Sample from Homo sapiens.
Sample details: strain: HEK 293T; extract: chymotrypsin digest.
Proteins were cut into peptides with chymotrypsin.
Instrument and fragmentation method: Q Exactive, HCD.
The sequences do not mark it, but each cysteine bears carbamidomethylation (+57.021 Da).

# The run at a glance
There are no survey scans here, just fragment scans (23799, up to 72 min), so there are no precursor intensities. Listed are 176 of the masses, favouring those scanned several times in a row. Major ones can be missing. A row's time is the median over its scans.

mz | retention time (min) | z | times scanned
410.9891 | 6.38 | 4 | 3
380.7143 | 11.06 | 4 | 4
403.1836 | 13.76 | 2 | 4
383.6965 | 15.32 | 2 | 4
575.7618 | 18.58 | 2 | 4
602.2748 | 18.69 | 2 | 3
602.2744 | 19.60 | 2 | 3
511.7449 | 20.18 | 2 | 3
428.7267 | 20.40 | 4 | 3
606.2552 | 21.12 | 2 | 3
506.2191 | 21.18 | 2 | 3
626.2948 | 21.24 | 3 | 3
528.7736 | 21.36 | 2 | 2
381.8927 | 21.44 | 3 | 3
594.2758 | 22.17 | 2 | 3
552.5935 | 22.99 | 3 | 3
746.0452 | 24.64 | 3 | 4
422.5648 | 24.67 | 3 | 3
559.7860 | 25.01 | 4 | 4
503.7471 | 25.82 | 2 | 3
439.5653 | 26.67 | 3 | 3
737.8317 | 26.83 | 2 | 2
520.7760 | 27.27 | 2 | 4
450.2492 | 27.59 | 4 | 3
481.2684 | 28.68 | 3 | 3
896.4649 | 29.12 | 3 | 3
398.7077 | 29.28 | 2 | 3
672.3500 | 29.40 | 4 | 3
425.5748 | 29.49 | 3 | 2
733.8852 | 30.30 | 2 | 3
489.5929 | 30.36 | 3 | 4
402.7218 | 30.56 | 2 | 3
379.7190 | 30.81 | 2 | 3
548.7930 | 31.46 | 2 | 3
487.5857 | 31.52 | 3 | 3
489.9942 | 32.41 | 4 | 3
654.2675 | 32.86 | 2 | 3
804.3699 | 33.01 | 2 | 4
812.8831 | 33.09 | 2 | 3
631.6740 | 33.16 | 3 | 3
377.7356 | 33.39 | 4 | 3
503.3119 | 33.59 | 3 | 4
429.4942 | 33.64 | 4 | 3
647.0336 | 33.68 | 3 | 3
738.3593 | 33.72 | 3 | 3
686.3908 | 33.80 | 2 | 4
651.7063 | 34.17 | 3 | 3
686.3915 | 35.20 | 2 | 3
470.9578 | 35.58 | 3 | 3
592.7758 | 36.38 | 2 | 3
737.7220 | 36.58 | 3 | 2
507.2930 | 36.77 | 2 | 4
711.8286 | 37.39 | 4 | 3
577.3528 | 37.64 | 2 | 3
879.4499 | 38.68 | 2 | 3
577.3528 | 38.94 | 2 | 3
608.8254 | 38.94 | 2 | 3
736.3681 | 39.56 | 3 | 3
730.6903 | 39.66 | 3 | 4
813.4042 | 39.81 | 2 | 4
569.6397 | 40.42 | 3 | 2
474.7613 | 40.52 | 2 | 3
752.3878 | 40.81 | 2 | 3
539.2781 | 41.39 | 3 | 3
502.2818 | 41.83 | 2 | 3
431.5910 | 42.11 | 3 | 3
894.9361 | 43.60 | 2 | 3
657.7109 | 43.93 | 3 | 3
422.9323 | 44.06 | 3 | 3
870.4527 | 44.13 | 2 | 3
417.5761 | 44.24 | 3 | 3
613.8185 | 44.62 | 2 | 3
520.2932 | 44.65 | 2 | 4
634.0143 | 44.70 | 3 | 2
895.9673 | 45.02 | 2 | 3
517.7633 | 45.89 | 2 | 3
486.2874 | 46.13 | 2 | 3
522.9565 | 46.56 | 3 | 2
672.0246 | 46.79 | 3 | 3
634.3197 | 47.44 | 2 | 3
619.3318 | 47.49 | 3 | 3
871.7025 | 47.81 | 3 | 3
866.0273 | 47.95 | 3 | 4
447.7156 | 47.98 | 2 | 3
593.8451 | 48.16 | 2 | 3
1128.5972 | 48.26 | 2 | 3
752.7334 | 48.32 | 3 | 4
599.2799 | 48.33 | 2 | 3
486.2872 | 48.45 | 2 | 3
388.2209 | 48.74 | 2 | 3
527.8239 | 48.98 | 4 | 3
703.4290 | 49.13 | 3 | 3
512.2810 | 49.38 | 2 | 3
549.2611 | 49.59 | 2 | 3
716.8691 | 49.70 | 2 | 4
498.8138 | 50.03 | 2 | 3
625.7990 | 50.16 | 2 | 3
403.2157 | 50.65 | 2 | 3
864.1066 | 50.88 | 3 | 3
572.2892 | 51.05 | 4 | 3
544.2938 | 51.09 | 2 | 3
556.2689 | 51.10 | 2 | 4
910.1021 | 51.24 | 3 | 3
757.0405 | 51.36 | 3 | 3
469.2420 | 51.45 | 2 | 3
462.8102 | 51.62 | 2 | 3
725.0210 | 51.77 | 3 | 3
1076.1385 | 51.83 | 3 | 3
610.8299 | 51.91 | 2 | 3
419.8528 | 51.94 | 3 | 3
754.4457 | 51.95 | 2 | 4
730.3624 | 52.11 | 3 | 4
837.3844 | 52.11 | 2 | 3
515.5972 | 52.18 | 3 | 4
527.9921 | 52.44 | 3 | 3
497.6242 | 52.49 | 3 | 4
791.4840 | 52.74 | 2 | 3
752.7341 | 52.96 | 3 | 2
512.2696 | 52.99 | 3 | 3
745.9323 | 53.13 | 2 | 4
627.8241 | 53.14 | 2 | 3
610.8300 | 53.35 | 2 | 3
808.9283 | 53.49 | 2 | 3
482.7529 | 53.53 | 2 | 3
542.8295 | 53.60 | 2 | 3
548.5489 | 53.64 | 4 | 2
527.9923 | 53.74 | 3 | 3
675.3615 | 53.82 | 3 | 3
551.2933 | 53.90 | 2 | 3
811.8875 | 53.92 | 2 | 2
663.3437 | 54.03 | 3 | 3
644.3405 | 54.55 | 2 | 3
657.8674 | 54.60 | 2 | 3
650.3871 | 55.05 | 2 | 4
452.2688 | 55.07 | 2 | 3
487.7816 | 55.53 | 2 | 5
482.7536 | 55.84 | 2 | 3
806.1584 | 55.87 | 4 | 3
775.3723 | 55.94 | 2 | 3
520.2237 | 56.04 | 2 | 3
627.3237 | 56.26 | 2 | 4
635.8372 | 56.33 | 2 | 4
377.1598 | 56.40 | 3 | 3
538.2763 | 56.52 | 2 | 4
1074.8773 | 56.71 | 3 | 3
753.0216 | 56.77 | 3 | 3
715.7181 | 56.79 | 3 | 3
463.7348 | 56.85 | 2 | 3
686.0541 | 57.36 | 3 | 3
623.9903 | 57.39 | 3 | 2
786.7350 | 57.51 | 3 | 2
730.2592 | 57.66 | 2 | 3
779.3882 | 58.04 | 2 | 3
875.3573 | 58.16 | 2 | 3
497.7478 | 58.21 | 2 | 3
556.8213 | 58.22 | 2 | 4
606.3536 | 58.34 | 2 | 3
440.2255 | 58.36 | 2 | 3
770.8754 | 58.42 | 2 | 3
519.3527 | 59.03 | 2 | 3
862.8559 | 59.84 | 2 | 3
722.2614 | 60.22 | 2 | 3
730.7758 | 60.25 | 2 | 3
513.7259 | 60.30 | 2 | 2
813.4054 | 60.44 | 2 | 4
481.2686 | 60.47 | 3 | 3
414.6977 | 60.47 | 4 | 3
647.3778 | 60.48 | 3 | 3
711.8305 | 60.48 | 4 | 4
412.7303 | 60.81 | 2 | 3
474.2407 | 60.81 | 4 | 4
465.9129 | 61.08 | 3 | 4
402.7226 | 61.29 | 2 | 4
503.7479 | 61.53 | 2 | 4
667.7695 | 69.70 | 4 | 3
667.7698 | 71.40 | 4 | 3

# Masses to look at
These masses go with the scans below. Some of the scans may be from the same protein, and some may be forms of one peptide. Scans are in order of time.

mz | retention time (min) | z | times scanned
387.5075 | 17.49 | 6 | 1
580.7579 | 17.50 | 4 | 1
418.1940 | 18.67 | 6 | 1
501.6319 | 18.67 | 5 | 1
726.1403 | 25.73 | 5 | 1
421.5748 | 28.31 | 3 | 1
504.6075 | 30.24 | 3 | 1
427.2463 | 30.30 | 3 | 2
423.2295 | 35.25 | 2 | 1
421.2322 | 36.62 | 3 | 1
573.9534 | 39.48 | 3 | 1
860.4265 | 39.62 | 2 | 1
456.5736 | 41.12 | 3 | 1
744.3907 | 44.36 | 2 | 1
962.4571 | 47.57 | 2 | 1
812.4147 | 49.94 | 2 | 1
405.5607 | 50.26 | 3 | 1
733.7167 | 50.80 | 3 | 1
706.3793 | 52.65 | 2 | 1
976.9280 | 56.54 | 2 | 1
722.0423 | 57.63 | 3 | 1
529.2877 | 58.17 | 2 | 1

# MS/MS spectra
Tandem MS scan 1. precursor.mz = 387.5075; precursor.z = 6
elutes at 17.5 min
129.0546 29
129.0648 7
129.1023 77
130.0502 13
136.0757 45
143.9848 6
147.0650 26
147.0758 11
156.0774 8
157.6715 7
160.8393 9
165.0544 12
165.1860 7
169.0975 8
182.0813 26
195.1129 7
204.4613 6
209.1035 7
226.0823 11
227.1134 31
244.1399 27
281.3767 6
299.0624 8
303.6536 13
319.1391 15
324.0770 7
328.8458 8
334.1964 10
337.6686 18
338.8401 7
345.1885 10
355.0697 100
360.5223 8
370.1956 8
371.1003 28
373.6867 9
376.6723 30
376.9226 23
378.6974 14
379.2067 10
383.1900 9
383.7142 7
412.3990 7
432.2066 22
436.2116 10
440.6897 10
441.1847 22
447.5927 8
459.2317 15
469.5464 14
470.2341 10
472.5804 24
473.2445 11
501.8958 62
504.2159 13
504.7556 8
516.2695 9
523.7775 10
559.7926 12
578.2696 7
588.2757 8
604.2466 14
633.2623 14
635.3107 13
Fragment annotation:
182.0813,y1 +Y
319.1391,y2 +H
504.2159,y4 +GQ
633.2623,y5 +E
604.2466,y10++
469.5464,y12+++ +AK
501.8958,y13+++ +P
244.1399,b2 +SR
345.1885,b3 +T
459.2317,b4 +N
588.2757,b5 +E
440.6897,y7-H2O++
441.1847,y7-NH3++
227.1134,b2-NH3
136.0757,Y immonium
Peptide: SRTNENDPAKHGDQHEGQHY [confident, 99%]
Source protein: Small ribosomal subunit protein mS29 (DAP3, P51398)

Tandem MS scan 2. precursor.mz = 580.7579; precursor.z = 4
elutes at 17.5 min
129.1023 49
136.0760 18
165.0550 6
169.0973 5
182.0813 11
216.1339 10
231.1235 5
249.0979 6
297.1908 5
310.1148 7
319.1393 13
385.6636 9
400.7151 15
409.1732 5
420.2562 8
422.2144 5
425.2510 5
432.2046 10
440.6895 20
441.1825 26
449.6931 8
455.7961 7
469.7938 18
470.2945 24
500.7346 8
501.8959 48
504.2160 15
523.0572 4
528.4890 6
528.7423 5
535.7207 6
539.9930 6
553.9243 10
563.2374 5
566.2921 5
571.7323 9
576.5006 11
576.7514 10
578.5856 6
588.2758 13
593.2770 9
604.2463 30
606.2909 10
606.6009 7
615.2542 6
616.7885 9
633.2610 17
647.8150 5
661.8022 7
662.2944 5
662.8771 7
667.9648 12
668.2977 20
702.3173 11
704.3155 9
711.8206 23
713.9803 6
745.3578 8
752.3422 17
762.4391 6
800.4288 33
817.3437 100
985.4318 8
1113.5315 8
The same neutral mass as scan 1, in a different charge state and at about the same time. Shared peaks include scan 1's b5, y1, y2, y4, y5, y10++ and y13+++.
Fragment annotation:
182.0813,y1 +Y
319.1393,y2 +H
504.2160,y4 +GQ
633.2610,y5 +E
385.6636,y6++ +H
449.6931,y7++ +Q
535.7207,y9++ +GD
604.2463,y10++ +H
668.2977,y11++ +K
752.3422,y13++ +PA
501.8959,y13+++
588.2758,b5
702.3173,b6 +N
817.3437,b7 +D
409.1732,b7++
985.4318,b9 +PA
1113.5315,b10 +K
711.8206,b13++ +HGD
667.9648,b18+++
615.2542,y5-H2O
440.6895,y7-H2O++
441.1825,y7-NH3++
616.7885,b11-H2O++
576.5006,parent-NH3++++
169.0973,internal PA
297.1908,internal PAK
310.1148,internal HGD
136.0760,Y immonium
576.7514,parent-NH3++++ 13C
Peptide: SRTNENDPAKHGDQHEGQHY [confident, 99%]
Source protein: Small ribosomal subunit protein mS29 (DAP3, P51398)

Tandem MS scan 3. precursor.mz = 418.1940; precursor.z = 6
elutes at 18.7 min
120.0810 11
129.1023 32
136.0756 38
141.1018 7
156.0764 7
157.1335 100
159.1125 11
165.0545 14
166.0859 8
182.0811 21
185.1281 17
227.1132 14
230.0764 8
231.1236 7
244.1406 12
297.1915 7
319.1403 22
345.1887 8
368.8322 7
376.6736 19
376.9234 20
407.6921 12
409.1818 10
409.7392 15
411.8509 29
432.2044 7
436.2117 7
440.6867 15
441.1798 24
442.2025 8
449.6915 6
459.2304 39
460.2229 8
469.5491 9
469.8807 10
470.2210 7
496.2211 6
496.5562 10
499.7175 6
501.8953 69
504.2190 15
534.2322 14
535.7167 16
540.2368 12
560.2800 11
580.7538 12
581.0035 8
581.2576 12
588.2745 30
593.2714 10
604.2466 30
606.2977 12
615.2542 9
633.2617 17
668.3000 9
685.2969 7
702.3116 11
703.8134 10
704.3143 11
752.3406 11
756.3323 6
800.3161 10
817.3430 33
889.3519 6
Relative to scan 2, the neutral mass is about 184.12 Da heavier. The peaks in common include scan 2's y4, y5, y7++, y9++, y10++, y11++, y13++ and y13+++.
Fragment annotation:
182.0811,y1 +Y
319.1403,y2 +H
504.2190,y4 +GQ
633.2617,y5 +E
449.6915,y7++ +QH
535.7167,y9++ +GD
604.2466,y10++ +H
668.3000,y11++ +K
703.8134,y12++ +A
469.5491,y12+++
752.3406,y13++ +P
501.8953,y13+++
540.2368,y14+++ +D
185.1281,b2 +AI
615.2542,y5-H2O
440.6867,y7-H2O++
441.1798,y7-NH3++
157.1335,a2
230.0764,internal ND
244.1406,internal SR
297.1915,internal PAK
345.1887,internal SRT
459.2304,internal SRTN
606.2977,internal PAKHGD
136.0756,Y immonium
469.8807,y12+++ 13C
704.3143,y12++ 13C
Peptide: AISRTNENDPAKHGDQHEGQHY [confident, 99%]
Source protein: Small ribosomal subunit protein mS29 (DAP3, P51398)

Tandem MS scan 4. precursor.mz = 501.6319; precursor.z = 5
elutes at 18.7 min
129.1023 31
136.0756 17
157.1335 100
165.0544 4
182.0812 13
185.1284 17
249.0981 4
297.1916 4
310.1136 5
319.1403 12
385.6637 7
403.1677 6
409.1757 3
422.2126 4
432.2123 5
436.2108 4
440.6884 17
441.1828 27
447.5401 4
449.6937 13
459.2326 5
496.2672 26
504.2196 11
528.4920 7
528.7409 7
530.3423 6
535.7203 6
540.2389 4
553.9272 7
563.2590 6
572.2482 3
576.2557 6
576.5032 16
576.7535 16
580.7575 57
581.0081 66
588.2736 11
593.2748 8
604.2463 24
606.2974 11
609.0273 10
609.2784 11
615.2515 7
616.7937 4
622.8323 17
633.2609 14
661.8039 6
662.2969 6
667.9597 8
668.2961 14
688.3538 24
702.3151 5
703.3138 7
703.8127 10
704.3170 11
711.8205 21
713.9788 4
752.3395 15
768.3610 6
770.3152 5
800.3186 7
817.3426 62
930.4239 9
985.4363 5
Same neutral mass as scan 3, in a different charge state and at about the same time. Recurring here: that scan's y5, y7++, y9++, y10++, y11++, y12++, y13++ and y14+++.
Fragment annotation:
182.0812,y1 +Y
319.1403,y2 +H
504.2196,y4 +GQ
633.2609,y5 +E
770.3152,y6 +H
385.6637,y6++
449.6937,y7++ +Q
535.7203,y9++ +GD
604.2463,y10++ +H
403.1677,y10+++
668.2961,y11++ +K
703.8127,y12++ +A
752.3395,y13++ +P
540.2389,y14+++ +D
185.1284,b2 +AI
615.2515,y5-H2O
440.6884,y7-H2O++
441.1828,y7-NH3++
157.1335,a2
297.1916,internal PAK
310.1136,internal HGD
459.2326,internal SRTN
606.2974,internal PAKHGD
136.0756,Y immonium
704.3170,y12++ 13C
Peptide: AISRTNENDPAKHGDQHEGQHY [confident, 99%]
Source protein: Small ribosomal subunit protein mS29 (DAP3, P51398)

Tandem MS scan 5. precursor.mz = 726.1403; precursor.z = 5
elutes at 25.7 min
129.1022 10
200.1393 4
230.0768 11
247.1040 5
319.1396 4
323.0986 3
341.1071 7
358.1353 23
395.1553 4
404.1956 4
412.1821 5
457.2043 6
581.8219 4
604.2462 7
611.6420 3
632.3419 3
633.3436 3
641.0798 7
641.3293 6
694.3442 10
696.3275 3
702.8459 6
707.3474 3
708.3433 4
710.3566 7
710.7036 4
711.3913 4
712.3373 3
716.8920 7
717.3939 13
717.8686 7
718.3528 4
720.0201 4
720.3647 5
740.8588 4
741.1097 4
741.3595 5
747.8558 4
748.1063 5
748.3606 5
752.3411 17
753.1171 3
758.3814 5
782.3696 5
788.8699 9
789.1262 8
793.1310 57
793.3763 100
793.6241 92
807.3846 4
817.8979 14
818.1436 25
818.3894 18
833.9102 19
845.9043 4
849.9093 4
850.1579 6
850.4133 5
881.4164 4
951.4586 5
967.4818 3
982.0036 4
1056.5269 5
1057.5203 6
Fragment annotation:
319.1396,y2 +HY
604.2462,y10++
752.3411,y13++ +PAK
230.0768,b2 +DN
358.1353,b3 +Q
457.2043,b4 +V
782.3696,b7 +PVE
708.3433,b19+++
341.1071,b3-NH3
Peptide: DNQVPVESPRAISRTNENDPAKHGDQHEGQHY at M+1 [tentative, 50%]; else DNQVPVESPRAISRTNEN(deam)DPAKHGDQHEGQHY [doubtful, 5%]; else none of these [tentative, 45%]
The extra dalton could be deamidation or an isotope peak.
Source protein: Small ribosomal subunit protein mS29 (DAP3, P51398), if the peptide is right

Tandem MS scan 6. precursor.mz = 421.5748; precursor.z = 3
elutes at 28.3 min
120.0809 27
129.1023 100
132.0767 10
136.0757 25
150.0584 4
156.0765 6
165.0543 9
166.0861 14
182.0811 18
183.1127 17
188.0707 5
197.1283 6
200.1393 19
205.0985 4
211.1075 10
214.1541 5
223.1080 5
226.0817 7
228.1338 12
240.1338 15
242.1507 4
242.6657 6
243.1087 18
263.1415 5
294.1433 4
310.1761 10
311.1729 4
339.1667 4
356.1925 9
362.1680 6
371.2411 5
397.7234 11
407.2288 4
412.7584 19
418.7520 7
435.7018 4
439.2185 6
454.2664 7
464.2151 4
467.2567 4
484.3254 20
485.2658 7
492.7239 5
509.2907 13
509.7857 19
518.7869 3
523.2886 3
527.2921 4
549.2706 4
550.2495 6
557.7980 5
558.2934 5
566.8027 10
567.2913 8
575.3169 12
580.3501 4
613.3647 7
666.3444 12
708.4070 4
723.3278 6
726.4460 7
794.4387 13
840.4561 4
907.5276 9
Fragment annotation:
182.0811,y1 +Y
310.1761,y2 +K
439.2185,y3 +E
666.3444,y5 +VQ
794.4387,y6 +K
397.7234,y6++
907.5276,y7 +I
454.2664,y7++
575.3169,y9++ +NQ
228.1338,b2 +LN
356.1925,b3 +Q
549.2706,y4-H2O
550.2495,y4-NH3
509.2907,y8-H2O++
509.7857,y8-NH3++
566.8027,y9-NH3++
211.1075,b2-NH3
339.1667,b3-NH3
580.3501,b5-NH3
200.1393,a2
136.0757,Y immonium
Peptide: LNQIKVQEKY [confident, 99%]
Source protein: Small ribosomal subunit protein mS29 (DAP3, P51398)

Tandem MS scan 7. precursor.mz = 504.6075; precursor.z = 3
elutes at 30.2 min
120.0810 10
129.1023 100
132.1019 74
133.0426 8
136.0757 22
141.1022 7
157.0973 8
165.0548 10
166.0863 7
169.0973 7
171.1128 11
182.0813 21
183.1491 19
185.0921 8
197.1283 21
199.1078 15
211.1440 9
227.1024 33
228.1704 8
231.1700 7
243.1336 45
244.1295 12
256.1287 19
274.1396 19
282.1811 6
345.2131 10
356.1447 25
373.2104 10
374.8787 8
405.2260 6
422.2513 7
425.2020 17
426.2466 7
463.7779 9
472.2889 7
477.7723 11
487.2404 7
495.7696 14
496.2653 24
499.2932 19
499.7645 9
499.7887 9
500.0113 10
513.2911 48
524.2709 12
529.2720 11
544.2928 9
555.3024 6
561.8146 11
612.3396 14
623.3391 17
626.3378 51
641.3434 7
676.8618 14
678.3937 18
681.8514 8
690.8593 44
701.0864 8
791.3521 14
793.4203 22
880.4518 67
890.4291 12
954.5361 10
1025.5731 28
Fragment annotation:
132.1019,y1 +L
487.2404,y4 +PEE
529.2720,b4
954.5361,b8
477.7723,b8++
1025.5731,b9 +A
513.2911,b9++
561.8146,b10++ +P
626.3378,b11++ +E
690.8593,b12++ +E
243.1336,y2-H2O
681.8514,b12-H2O++
282.1811,internal PIA
356.1447,internal PEE
Peptide: KREDKSPIAPEEL [confident, 99%]
Source protein: Small ribosomal subunit protein mS29 (DAP3, P51398)

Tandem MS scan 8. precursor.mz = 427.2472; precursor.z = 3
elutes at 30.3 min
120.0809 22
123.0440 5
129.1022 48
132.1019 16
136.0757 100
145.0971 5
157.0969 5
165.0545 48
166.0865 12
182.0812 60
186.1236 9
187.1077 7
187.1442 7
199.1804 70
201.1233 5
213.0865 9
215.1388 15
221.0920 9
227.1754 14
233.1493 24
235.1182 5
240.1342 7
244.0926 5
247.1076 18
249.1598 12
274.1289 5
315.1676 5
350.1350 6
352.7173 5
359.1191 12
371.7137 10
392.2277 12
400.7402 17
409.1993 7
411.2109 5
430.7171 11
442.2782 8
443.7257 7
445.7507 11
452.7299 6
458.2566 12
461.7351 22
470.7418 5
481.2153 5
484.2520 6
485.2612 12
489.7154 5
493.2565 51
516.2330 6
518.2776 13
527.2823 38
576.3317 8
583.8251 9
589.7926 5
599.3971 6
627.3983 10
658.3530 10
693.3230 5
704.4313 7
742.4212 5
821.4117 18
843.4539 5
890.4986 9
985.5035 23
Fragment annotation:
132.1019,y1 +L
233.1493,y2 +T
576.3317,y6
704.4313,y7 +K
352.7173,y7++
890.4986,y9 +GE
445.7507,y9++
527.2823,y10++ +Y
583.8251,y11++ +L
227.1754,b2 +LL
215.1388,y2-H2O
201.1233,y4-NH3++
518.2776,y10-H2O++
199.1804,a2
315.1676,internal GEK
350.1350,internal YGE
136.0757,Y immonium
Peptide: LLYGEKGTGKTL [confident, 98%]
Source protein: Small ribosomal subunit protein mS29 (DAP3, P51398)

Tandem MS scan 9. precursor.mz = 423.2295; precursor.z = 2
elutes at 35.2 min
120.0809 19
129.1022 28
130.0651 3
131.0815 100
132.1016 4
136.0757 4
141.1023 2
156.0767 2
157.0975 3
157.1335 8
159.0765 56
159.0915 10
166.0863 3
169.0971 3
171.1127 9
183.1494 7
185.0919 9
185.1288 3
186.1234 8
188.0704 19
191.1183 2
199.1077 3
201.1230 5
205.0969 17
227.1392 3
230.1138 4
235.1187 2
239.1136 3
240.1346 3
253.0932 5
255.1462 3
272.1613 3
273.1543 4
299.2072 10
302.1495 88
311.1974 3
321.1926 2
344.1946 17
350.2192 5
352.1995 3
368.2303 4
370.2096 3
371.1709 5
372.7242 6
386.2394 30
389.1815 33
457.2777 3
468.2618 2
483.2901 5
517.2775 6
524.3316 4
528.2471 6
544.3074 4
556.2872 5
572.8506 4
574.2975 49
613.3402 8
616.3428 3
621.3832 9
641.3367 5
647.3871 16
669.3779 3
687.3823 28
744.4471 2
Fragment annotation:
205.0969,y1 +W
302.1495,y2 +P
389.1815,y3 +S
517.2775,y4 +K
574.2975,y5 +G
687.3823,y6 +L
344.1946,y6++
159.0765,b2 +SA
272.1613,b3 +L
457.2777,b5 +GK
544.3074,b6 +S
371.1709,y3-H2O
556.2872,y5-H2O
669.3779,y6-H2O
131.0815,a2
157.0975,internal SP-CO
157.1335,internal AL-CO
171.1127,internal LG
185.0919,internal SP
185.1288,internal AL
186.1234,internal GK
255.1462,internal GKS-H2O
273.1543,internal GKS
299.2072,internal LGK
370.2096,internal GKSP
386.2394,internal LGKS
159.0915,W immonium
Peptide: SALGKSPW [confident, 99%]
Source protein: Aminoacyl tRNA synthase complex-interacting multifunctional protein 2 (AIMP2, Q13155)

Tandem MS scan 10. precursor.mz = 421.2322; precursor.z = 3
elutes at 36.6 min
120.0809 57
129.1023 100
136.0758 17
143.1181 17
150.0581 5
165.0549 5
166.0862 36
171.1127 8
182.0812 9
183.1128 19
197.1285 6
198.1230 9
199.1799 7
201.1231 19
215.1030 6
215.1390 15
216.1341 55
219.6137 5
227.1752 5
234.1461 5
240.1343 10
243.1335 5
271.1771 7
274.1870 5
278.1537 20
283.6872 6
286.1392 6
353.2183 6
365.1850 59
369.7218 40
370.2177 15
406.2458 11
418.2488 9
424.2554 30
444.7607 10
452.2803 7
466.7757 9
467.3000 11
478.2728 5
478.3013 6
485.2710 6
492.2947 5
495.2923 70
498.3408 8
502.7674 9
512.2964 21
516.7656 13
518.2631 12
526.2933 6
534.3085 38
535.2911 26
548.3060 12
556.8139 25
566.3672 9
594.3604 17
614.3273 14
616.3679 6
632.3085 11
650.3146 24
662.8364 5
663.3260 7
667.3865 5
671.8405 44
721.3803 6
Fragment annotation:
150.0581,y1 +M
278.1537,y2 +K
365.1850,y3 +S
478.2728,y4 +L
535.2911,y5 +G
650.3146,y6 +D
243.1335,b2 +EL
556.8139,b11++
518.2631,y5-NH3
632.3085,y6-H2O
353.2183,b3-H2O
424.2554,b4-H2O
495.2923,b5-H2O
594.3604,b6-H2O
548.3060,b11-NH3++
215.1390,a2
271.1771,internal KAA
286.1392,internal AVD
Peptide: ELKAAVDGLSKM [confident, 99%]
Source protein: Aminoacyl tRNA synthase complex-interacting multifunctional protein 2 (AIMP2, Q13155)

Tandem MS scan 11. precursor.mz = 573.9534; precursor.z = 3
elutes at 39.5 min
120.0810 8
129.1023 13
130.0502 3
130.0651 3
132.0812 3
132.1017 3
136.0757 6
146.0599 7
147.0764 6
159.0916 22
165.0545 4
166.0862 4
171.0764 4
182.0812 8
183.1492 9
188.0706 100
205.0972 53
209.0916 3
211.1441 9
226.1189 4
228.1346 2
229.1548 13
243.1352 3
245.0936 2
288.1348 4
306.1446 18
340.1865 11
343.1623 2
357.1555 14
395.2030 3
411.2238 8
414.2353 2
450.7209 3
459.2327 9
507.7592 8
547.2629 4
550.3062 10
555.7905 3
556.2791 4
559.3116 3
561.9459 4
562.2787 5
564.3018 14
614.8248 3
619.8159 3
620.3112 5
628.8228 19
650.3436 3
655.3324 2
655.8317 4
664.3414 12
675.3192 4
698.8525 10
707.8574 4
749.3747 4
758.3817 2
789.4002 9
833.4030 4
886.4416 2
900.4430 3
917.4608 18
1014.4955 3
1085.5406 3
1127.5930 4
Fragment annotation:
205.0972,y1 +W
306.1446,y2 +T
789.4002,b6
395.2030,b6++
917.4608,b7 +Q
459.2327,b7++
507.7592,b8++ +P
1127.5930,b9 +L
564.3018,b9++
628.8228,b10++ +E
664.3414,b11++ +A
707.8574,b12++ +S
758.3817,b13++ +T
288.1348,y2-H2O
226.1189,b2-NH3
450.7209,b7-NH3++
555.7905,b9-NH3++
619.8159,b10-H2O++
620.3112,b10-NH3++
655.3324,b11-H2O++
655.8317,b11-NH3++
698.8525,b12-H2O++
749.3747,b13-H2O++
183.1492,internal PL-CO
211.1441,internal PL
243.1352,internal LE
340.1865,internal PLE
411.2238,internal PLEA
547.2629,internal QRFD
120.0810,F immonium
159.0916,W immonium
Peptide: NKQRFDQPLEASTW [confident, 98%]
Source protein: Small ribosomal subunit protein mS29 (DAP3, P51398)

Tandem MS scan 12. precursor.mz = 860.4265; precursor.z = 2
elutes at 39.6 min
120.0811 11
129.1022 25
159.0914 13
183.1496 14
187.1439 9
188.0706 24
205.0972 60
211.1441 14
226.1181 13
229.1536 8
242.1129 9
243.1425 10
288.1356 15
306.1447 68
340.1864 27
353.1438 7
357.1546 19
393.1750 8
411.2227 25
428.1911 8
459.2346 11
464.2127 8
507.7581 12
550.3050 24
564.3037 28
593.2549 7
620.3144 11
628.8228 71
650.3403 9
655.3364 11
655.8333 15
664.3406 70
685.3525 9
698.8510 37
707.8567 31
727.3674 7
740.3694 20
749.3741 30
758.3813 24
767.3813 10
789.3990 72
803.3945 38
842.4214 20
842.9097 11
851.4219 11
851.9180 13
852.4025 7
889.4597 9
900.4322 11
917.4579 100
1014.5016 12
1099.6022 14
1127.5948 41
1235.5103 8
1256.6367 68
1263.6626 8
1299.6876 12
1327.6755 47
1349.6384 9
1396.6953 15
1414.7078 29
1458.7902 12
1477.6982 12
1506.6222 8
The same neutral mass as scan 11, at another charge and at about the same time. The peaks in common include that scan's b9, b9++, b10++, b11++, b12++, b13++, y1 and y2.
Fragment annotation:
205.0972,y1 +W
306.1447,y2 +T
393.1750,y3 +S
464.2127,y4 +A
593.2549,y5 +E
803.3945,y7 +PL
1349.6384,y11
1477.6982,y12 +Q
243.1425,b2 +NK
789.3990,b6
917.4579,b7 +Q
459.2346,b7++
1014.5016,b8 +P
507.7581,b8++
1127.5948,b9 +L
564.3037,b9++
1256.6367,b10 +E
628.8228,b10++
1327.6755,b11 +A
664.3406,b11++
1414.7078,b12 +S
707.8567,b12++
758.3813,b13++ +T
288.1356,y2-H2O
226.1181,b2-NH3
900.4322,b7-NH3
620.3144,b10-NH3++
655.3364,b11-H2O++
655.8333,b11-NH3++
1396.6953,b12-H2O
698.8510,b12-H2O++
749.3741,b13-H2O++
889.4597,a7
1099.6022,a9
1299.6876,a11
851.4219,parent-H2O++
851.9180,parent-NH3++
183.1496,internal PL-CO
211.1441,internal PL
340.1864,internal PLE
411.2227,internal PLEA
120.0811,F immonium
159.0914,W immonium
Peptide: NKQRFDQPLEASTW [confident, 99%]
Source protein: Small ribosomal subunit protein mS29 (DAP3, P51398)

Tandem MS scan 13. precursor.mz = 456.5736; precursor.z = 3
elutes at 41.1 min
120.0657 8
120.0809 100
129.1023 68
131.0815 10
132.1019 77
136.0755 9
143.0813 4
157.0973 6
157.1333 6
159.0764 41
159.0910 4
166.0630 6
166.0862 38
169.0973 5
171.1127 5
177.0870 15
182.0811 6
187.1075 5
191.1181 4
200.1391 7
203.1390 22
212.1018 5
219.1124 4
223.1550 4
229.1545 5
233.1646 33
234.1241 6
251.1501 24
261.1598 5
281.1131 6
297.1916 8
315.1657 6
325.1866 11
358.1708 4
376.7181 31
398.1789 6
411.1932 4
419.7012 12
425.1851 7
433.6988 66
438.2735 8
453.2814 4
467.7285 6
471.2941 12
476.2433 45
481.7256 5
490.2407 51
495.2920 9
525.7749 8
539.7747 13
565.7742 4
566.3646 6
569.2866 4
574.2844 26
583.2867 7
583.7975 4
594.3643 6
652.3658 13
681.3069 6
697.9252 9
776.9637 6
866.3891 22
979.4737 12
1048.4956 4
Fragment annotation:
132.1019,y1 +L
203.1390,y2 +A
358.1708,b3 +KND
681.3069,b5 +WH
398.1789,b7++ +GG
866.3891,b8 +A
433.6988,b8++
979.4737,b9 +I
490.2407,b9++
539.7747,b10++ +V
583.2867,b11++ +S
425.1851,b8-NH3++
481.7256,b9-NH3++
574.2844,b11-H2O++
159.0910,W immonium
Peptide: KNDWHGGAIVSAL [confident, 99%]
Source protein: Small ribosomal subunit protein mS29 (DAP3, P51398)

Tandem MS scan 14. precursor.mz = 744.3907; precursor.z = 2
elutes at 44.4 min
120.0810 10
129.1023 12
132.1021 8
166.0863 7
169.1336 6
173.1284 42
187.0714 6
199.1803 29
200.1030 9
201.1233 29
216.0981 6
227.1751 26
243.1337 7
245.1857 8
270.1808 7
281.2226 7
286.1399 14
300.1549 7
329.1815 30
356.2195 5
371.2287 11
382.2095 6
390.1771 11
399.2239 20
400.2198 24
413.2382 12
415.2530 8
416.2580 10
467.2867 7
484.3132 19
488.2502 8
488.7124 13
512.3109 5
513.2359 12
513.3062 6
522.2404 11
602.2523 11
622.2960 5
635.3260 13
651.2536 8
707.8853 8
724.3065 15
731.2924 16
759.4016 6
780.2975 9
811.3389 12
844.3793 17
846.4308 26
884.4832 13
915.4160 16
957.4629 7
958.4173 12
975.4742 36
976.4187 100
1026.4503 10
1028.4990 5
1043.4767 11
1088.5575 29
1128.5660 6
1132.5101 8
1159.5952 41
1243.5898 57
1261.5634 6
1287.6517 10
Fragment annotation:
132.1021,y1 +L
245.1857,y2 +I
759.4016,y6
846.4308,y7 +S
975.4742,y8 +E
1088.5575,y9 +L
1159.5952,y10 +A
1287.6517,y11 +Q
201.1233,b2 +SL
329.1815,b3 +Q
400.2198,b4 +A
513.3062,b5 +L
1128.5660,b10
1243.5898,b11 +D
622.2960,b11++
227.1751,y2-H2O
957.4629,y8-H2O
635.3260,y11-H2O++
382.2095,b4-H2O
173.1284,a2
200.1030,internal QA
243.1337,internal LE
Peptide: SLQALESRQDDIL [confident, 99%]
Source protein: Aminoacyl tRNA synthase complex-interacting multifunctional protein 2 (AIMP2, Q13155)

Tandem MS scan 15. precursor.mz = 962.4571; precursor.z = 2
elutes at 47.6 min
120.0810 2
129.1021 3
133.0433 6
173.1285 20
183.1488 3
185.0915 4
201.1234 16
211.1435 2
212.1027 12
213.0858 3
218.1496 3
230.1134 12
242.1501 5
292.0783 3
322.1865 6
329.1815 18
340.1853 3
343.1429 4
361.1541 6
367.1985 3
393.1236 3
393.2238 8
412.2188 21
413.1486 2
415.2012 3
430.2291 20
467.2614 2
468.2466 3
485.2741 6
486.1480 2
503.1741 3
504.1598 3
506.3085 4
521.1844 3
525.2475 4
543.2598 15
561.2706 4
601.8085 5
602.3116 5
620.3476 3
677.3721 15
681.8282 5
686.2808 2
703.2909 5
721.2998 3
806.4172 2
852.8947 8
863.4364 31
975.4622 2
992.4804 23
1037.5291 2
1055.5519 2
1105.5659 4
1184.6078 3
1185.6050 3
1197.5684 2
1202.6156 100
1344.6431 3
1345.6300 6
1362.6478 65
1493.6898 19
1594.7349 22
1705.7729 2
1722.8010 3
Fragment annotation:
322.1865,y2 +RF
393.2238,y3 +A
506.3085,y4 +I
620.3476,y5 +N
677.3721,y6 +G
806.4172,y7 +E
863.4364,y8 +G
992.4804,y9 +E
1105.5659,y10 +I
1202.6156,y11 +P
601.8085,y11++
1362.6478,y12 +C
681.8282,y12++
1493.6898,y13 +M
1594.7349,y14 +T
1722.8010,y15 +Q
201.1234,b2 +SI
329.1815,b3 +Q
430.2291,b4 +T
561.2706,b5 +M
721.2998,b6 +C
1184.6078,y11-H2O
1344.6431,y12-H2O
1345.6300,y12-NH3
1705.7729,y15-NH3
852.8947,y15-H2O++
412.2188,b4-H2O
543.2598,b5-H2O
703.2909,b6-H2O
173.1285,a2
183.1488,internal PI-CO
211.1435,internal PI
212.1027,internal QT-H2O
230.1134,internal QT
242.1501,internal IQ
292.0783,internal MC
340.1853,internal PIE
343.1429,internal QTM-H2O
361.1541,internal QTM
393.1236,internal TMC
521.1844,internal QTMC
120.0810,F immonium
133.0433,C(cam) immonium
602.3116,y11++ 13C
1185.6050,y11-H2O 13C
Peptide: SIQTMCPIEGEGNIARF at M+1 [confident, 99%]
Source protein: Aminoacyl tRNA synthase complex-interacting multifunctional protein 2 (AIMP2, Q13155)

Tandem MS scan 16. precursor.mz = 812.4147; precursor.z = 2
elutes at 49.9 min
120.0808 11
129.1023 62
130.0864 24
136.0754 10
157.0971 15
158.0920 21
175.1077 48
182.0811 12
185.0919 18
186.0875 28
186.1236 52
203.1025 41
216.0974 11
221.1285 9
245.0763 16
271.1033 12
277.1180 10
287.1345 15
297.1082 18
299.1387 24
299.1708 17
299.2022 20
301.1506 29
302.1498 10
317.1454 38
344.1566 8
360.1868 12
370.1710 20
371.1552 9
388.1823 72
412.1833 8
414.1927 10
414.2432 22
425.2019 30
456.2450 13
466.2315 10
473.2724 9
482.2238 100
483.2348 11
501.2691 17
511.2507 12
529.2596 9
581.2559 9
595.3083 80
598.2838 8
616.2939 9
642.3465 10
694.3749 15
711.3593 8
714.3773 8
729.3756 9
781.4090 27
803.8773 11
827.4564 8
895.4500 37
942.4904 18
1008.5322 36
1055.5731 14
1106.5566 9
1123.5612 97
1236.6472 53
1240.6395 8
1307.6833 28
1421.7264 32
Fragment annotation:
182.0811,y1 +Y
297.1082,y2 +D
425.2019,y3 +K
482.2238,y4 +G
595.3083,y5 +L
694.3749,y6 +V
781.4090,y7 +S
895.4500,y8 +N
1008.5322,y9 +L
1123.5612,y10 +D
1236.6472,y11 +L
1307.6833,y12 +A
1421.7264,y13 +N
203.1025,b2 +TT
317.1454,b3 +N
388.1823,b4 +A
501.2691,b5 +L
616.2939,b6 +D
729.3756,b7 +L
185.0919,b2-H2O
370.1710,b4-H2O
371.1552,b4-NH3
598.2838,b6-H2O
175.1077,a2
360.1868,a4
473.2724,a5
158.0920,internal NA-CO
186.0875,internal NA
186.1236,internal GK
216.0974,internal TN
287.1345,internal TNA
299.1708,internal NAL
301.1506,internal NSV
456.2450,internal LDLN
136.0754,Y immonium
Peptide: TTNALDLNSVLGKDY [confident, 99%]
Source protein: Aminoacyl tRNA synthase complex-interacting multifunctional protein 2 (AIMP2, Q13155)

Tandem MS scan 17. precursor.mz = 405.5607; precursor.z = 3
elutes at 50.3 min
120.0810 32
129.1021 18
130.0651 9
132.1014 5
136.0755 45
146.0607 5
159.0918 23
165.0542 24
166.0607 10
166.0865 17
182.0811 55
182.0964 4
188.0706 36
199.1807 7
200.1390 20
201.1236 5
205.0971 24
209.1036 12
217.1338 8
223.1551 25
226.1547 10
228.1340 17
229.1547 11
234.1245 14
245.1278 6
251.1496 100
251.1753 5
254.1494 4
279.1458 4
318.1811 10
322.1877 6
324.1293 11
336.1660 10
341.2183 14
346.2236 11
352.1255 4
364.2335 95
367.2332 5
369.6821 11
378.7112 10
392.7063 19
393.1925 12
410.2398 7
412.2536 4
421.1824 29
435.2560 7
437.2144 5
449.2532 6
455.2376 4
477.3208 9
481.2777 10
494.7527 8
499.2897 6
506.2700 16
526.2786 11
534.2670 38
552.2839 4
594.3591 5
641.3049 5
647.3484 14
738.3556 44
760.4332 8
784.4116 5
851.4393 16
Fragment annotation:
205.0971,y1 +W
318.1811,y2 +L
455.2376,y3 +H
526.2786,y4 +A
641.3049,y5 +D
738.3556,y6 +P
369.6821,y6++
851.4393,y7 +I
494.7527,y8++ +H
364.2335,b3 +ILH
477.3208,b4 +I
760.4332,b7 +PDA
449.2532,b8++ +H
346.2236,b3-H2O
199.1807,a2
322.1877,internal AHL
324.1293,internal DAH
421.1824,internal PDAH
437.2144,internal DAHL
534.2670,internal PDAHL
159.0918,W immonium
Peptide: ILHIPDAHLW [confident, 99%]
Source protein: Small ribosomal subunit protein mS29 (DAP3, P51398)

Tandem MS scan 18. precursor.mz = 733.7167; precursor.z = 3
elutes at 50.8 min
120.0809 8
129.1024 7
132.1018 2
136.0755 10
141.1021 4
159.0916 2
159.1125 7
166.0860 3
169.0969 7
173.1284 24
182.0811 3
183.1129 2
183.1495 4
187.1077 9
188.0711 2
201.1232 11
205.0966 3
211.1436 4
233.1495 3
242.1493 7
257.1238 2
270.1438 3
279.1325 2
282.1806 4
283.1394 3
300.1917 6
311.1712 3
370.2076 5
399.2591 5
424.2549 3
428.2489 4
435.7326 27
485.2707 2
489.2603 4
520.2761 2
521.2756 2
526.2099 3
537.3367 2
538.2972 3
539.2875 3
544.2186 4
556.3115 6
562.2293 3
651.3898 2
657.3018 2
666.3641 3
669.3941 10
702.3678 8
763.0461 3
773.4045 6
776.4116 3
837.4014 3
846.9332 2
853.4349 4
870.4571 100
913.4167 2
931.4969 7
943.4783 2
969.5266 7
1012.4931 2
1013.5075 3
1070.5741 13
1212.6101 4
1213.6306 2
Fragment annotation:
205.0966,y1 +W
489.2603,y3 +QR
702.3678,y5 +NV
773.4045,y6 +A
870.4571,y7 +P
435.7326,y7++
969.5266,y8 +V
485.2707,y8++
1070.5741,y9 +T
187.1077,b2 +SV
300.1917,b3 +L
428.2489,b4 +Q
556.3115,b5 +Q
669.3941,b6 +I
853.4349,y7-NH3
169.0969,b2-H2O
282.1806,b3-H2O
538.2972,b5-H2O
539.2875,b5-NH3
1012.4931,b10-H2O
1212.6101,b12-H2O
159.1125,a2
173.1284,internal VT-CO
183.1129,internal VT-H2O
201.1232,internal VT
242.1493,internal LQ
257.1238,internal QQ
283.1394,internal PAN
370.2076,internal LQQ
666.3641,internal PANVQR
159.0916,W immonium
Peptide: SVLQQIGGCSVTVPANVQRW [confident, 99%]
Source protein: Aminoacyl tRNA synthase complex-interacting multifunctional protein 2 (AIMP2, Q13155)

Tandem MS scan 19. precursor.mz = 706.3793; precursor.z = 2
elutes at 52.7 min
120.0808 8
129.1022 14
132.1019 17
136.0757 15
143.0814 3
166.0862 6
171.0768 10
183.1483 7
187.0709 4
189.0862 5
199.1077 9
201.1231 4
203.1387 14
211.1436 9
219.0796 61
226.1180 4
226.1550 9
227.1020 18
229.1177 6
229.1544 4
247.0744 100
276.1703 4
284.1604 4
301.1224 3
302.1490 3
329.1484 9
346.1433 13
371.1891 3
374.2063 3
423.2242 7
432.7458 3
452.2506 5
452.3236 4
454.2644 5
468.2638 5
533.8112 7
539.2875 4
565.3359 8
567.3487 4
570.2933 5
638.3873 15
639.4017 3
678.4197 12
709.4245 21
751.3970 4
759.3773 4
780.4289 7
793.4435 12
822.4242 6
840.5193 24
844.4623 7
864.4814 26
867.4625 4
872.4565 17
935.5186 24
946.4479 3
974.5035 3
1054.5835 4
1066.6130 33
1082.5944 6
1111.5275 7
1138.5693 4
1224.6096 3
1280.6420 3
Fragment annotation:
132.1019,y1 +L
203.1387,y2 +A
840.5193,y8
1066.6130,y10 +PE
533.8112,y10++
247.0744,b2 +DM
346.1433,b3 +V
1138.5693,b10
1280.6420,b12 +AA
371.1891,y4-H2O
219.0796,a2
143.0814,internal AA
187.0709,internal DA
199.1077,internal PE-CO
201.1231,internal ID-CO
226.1550,internal PK
227.1020,internal PE
229.1177,internal ID
423.2242,internal VPEP
452.2506,internal PEPK
452.3236,internal PKII
565.3359,internal PEPKI
567.3487,internal PKIID
638.3873,internal PKIIDA
678.4197,internal PEPKII
Peptide: DMVPEPKIIDAAL [confident, 99%]
Source protein: Cytochrome c oxidase subunit 5A, mitochondrial (COX5A, P20674)

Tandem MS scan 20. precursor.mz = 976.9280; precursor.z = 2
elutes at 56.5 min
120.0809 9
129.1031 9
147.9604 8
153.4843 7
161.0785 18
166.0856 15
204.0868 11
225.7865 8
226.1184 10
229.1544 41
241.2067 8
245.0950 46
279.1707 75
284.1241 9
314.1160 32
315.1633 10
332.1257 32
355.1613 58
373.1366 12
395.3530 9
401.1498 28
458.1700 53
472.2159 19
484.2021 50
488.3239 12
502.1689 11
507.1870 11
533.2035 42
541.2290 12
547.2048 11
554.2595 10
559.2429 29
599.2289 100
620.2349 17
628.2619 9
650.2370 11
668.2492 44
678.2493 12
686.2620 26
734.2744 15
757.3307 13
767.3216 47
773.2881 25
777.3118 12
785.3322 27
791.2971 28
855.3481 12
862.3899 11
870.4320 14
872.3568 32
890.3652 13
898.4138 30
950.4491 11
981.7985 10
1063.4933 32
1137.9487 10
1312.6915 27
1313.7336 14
Fragment annotation:
166.0856,y1 +F
279.1707,y2 +L
1063.4933,y9
245.0950,b2 +(ac)-AM
332.1257,b3 +S
533.2035,b6 +SGG
620.2349,b7 +S
734.2744,b9 +GG
791.2971,b10 +G
890.3652,b11 +V
314.1160,b3-H2O
401.1498,b4-H2O
458.1700,b5-H2O
773.2881,b10-H2O
872.3568,b11-H2O
355.1613,internal PEQ
373.1366,internal QED
484.2021,internal PEQE
599.2289,internal PEQED
686.2620,internal PEQEDS
120.0809,F immonium
Peptide: (ac)-AMSSGGSGGGVPEQEDSVLF [fairly confident, 90%]
Source protein: Survival motor neuron protein (SMN1, Q16637)

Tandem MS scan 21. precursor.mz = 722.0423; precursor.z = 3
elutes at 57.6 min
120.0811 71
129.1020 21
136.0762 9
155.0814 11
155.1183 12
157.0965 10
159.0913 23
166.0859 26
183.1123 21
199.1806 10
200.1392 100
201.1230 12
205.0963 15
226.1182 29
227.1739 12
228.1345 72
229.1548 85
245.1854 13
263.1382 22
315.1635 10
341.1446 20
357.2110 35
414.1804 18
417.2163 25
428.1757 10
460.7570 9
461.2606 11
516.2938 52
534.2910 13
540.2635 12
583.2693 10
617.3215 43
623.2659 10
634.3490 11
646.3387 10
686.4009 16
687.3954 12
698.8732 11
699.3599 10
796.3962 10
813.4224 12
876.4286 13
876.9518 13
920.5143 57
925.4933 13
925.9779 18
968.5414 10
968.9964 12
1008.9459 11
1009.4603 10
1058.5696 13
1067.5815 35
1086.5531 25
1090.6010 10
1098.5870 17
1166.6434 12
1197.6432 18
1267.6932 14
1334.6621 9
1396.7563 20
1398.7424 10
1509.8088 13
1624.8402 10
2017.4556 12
Fragment annotation:
166.0859,y1 +F
516.2938,y4 +PPR
686.4009,y6 +GL
920.5143,y8 +PH
460.7570,y8++
1067.5815,y9 +F
534.2910,y9++
1166.6434,y10 +V
1267.6932,y11 +T
634.3490,y11++
1396.7563,y12 +E
698.8732,y12++
1509.8088,y13 +L
1624.8402,y14 +D
876.9518,y15++ +Q
925.4933,y16++ +P
617.3215,y16+++
968.9964,y17++ +S
646.3387,y17+++
228.1345,b2 +NI
315.1635,b3 +S
200.1392,a2
183.1123,internal IS-H2O
201.1230,internal IS
226.1182,internal PQ
341.1446,internal PQD
428.1757,internal SPQD
583.2693,internal PQDLE
120.0811,F immonium
Peptide: NISPQDLETVFPHGLPPRF [confident, 99%]
Source protein: Small ribosomal subunit protein mS29 (DAP3, P51398)

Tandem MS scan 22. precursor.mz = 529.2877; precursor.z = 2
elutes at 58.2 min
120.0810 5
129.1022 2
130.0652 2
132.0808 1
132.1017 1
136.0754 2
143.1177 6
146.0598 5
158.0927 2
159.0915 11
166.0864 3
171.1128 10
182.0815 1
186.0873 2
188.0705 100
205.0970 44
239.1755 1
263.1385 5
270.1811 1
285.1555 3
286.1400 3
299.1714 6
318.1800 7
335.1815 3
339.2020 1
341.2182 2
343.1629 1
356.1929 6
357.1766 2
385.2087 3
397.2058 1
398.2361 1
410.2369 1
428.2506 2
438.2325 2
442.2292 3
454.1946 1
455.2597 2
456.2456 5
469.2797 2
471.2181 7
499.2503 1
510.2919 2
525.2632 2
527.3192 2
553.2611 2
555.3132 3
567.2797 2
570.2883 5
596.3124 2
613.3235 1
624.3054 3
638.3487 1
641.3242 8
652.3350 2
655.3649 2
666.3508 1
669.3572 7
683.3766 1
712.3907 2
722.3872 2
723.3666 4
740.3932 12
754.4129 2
Fragment annotation:
205.0970,y1 +W
318.1800,y2 +L
171.1128,b2 +VA
270.1811,b3 +V
385.2087,b4 +D
442.2292,b5 +G
555.3132,b6 +I
669.3572,b7 +N
740.3932,b8 +A
652.3350,b7-NH3
722.3872,b8-H2O
723.3666,b8-NH3
143.1177,a2
527.3192,a6
285.1555,internal GIN
286.1400,internal AVD
299.1714,internal INA
343.1629,internal AVDG
356.1929,internal GINA
159.0915,W immonium
Peptide: VAVDGINALW [confident, 99%]
Source protein: Small ribosomal subunit protein mS29 (DAP3, P51398)

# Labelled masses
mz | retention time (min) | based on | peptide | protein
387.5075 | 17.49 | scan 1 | SRTNENDPAKHGDQHEGQHY | DAP3
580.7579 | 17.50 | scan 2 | SRTNENDPAKHGDQHEGQHY | DAP3
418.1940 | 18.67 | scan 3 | AISRTNENDPAKHGDQHEGQHY | DAP3
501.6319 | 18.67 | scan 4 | AISRTNENDPAKHGDQHEGQHY | DAP3
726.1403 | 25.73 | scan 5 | DNQVPVESPRAISRTNENDPAKHGDQHEGQHY at M+1 (only a guess) | DAP3, if the peptide is right
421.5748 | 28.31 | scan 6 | LNQIKVQEKY | DAP3
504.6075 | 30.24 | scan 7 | KREDKSPIAPEEL | DAP3
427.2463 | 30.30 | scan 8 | LLYGEKGTGKTL | DAP3
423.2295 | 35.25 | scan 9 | SALGKSPW | AIMP2
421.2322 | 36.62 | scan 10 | ELKAAVDGLSKM | AIMP2
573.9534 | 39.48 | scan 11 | NKQRFDQPLEASTW | DAP3
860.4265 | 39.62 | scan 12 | NKQRFDQPLEASTW | DAP3
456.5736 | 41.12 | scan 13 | KNDWHGGAIVSAL | DAP3
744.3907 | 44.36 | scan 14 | SLQALESRQDDIL | AIMP2
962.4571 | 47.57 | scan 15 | SIQTMCPIEGEGNIARF at M+1 | AIMP2
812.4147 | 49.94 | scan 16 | TTNALDLNSVLGKDY | AIMP2
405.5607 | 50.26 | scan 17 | ILHIPDAHLW | DAP3
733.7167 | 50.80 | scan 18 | SVLQQIGGCSVTVPANVQRW | AIMP2
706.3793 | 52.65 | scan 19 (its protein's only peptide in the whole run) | DMVPEPKIIDAAL | COX5A (rests on one peptide)
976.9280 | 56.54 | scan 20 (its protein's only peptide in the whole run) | (ac)-AMSSGGSGGGVPEQEDSVLF | SMN1 (rests on one peptide)
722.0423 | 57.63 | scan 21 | NISPQDLETVFPHGLPPRF | DAP3
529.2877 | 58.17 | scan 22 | VAVDGINALW | DAP3

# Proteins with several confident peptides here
- Scans 1, 2, 3, 4, 6, 7, 8, 11, 12, 13, 17, 21 and 22: 10 peptides of Small ribosomal subunit protein mS29 (DAP3, P51398). These scans cover residues 47-87, 125-136, 152-161, 174-187, 199-208, 260-269, 275-287 and 298-310 of its 398 residues. Scan 5 may belong here too.
- Scans 9, 10, 14, 15, 16 and 18: 6 peptides of Aminoacyl tRNA synthase complex-interacting multifunctional protein 2 (AIMP2, Q13155). These scans cover residues 51-63, 68-79, 102-116, 200-216, 261-268 and 283-302 of its 320 residues.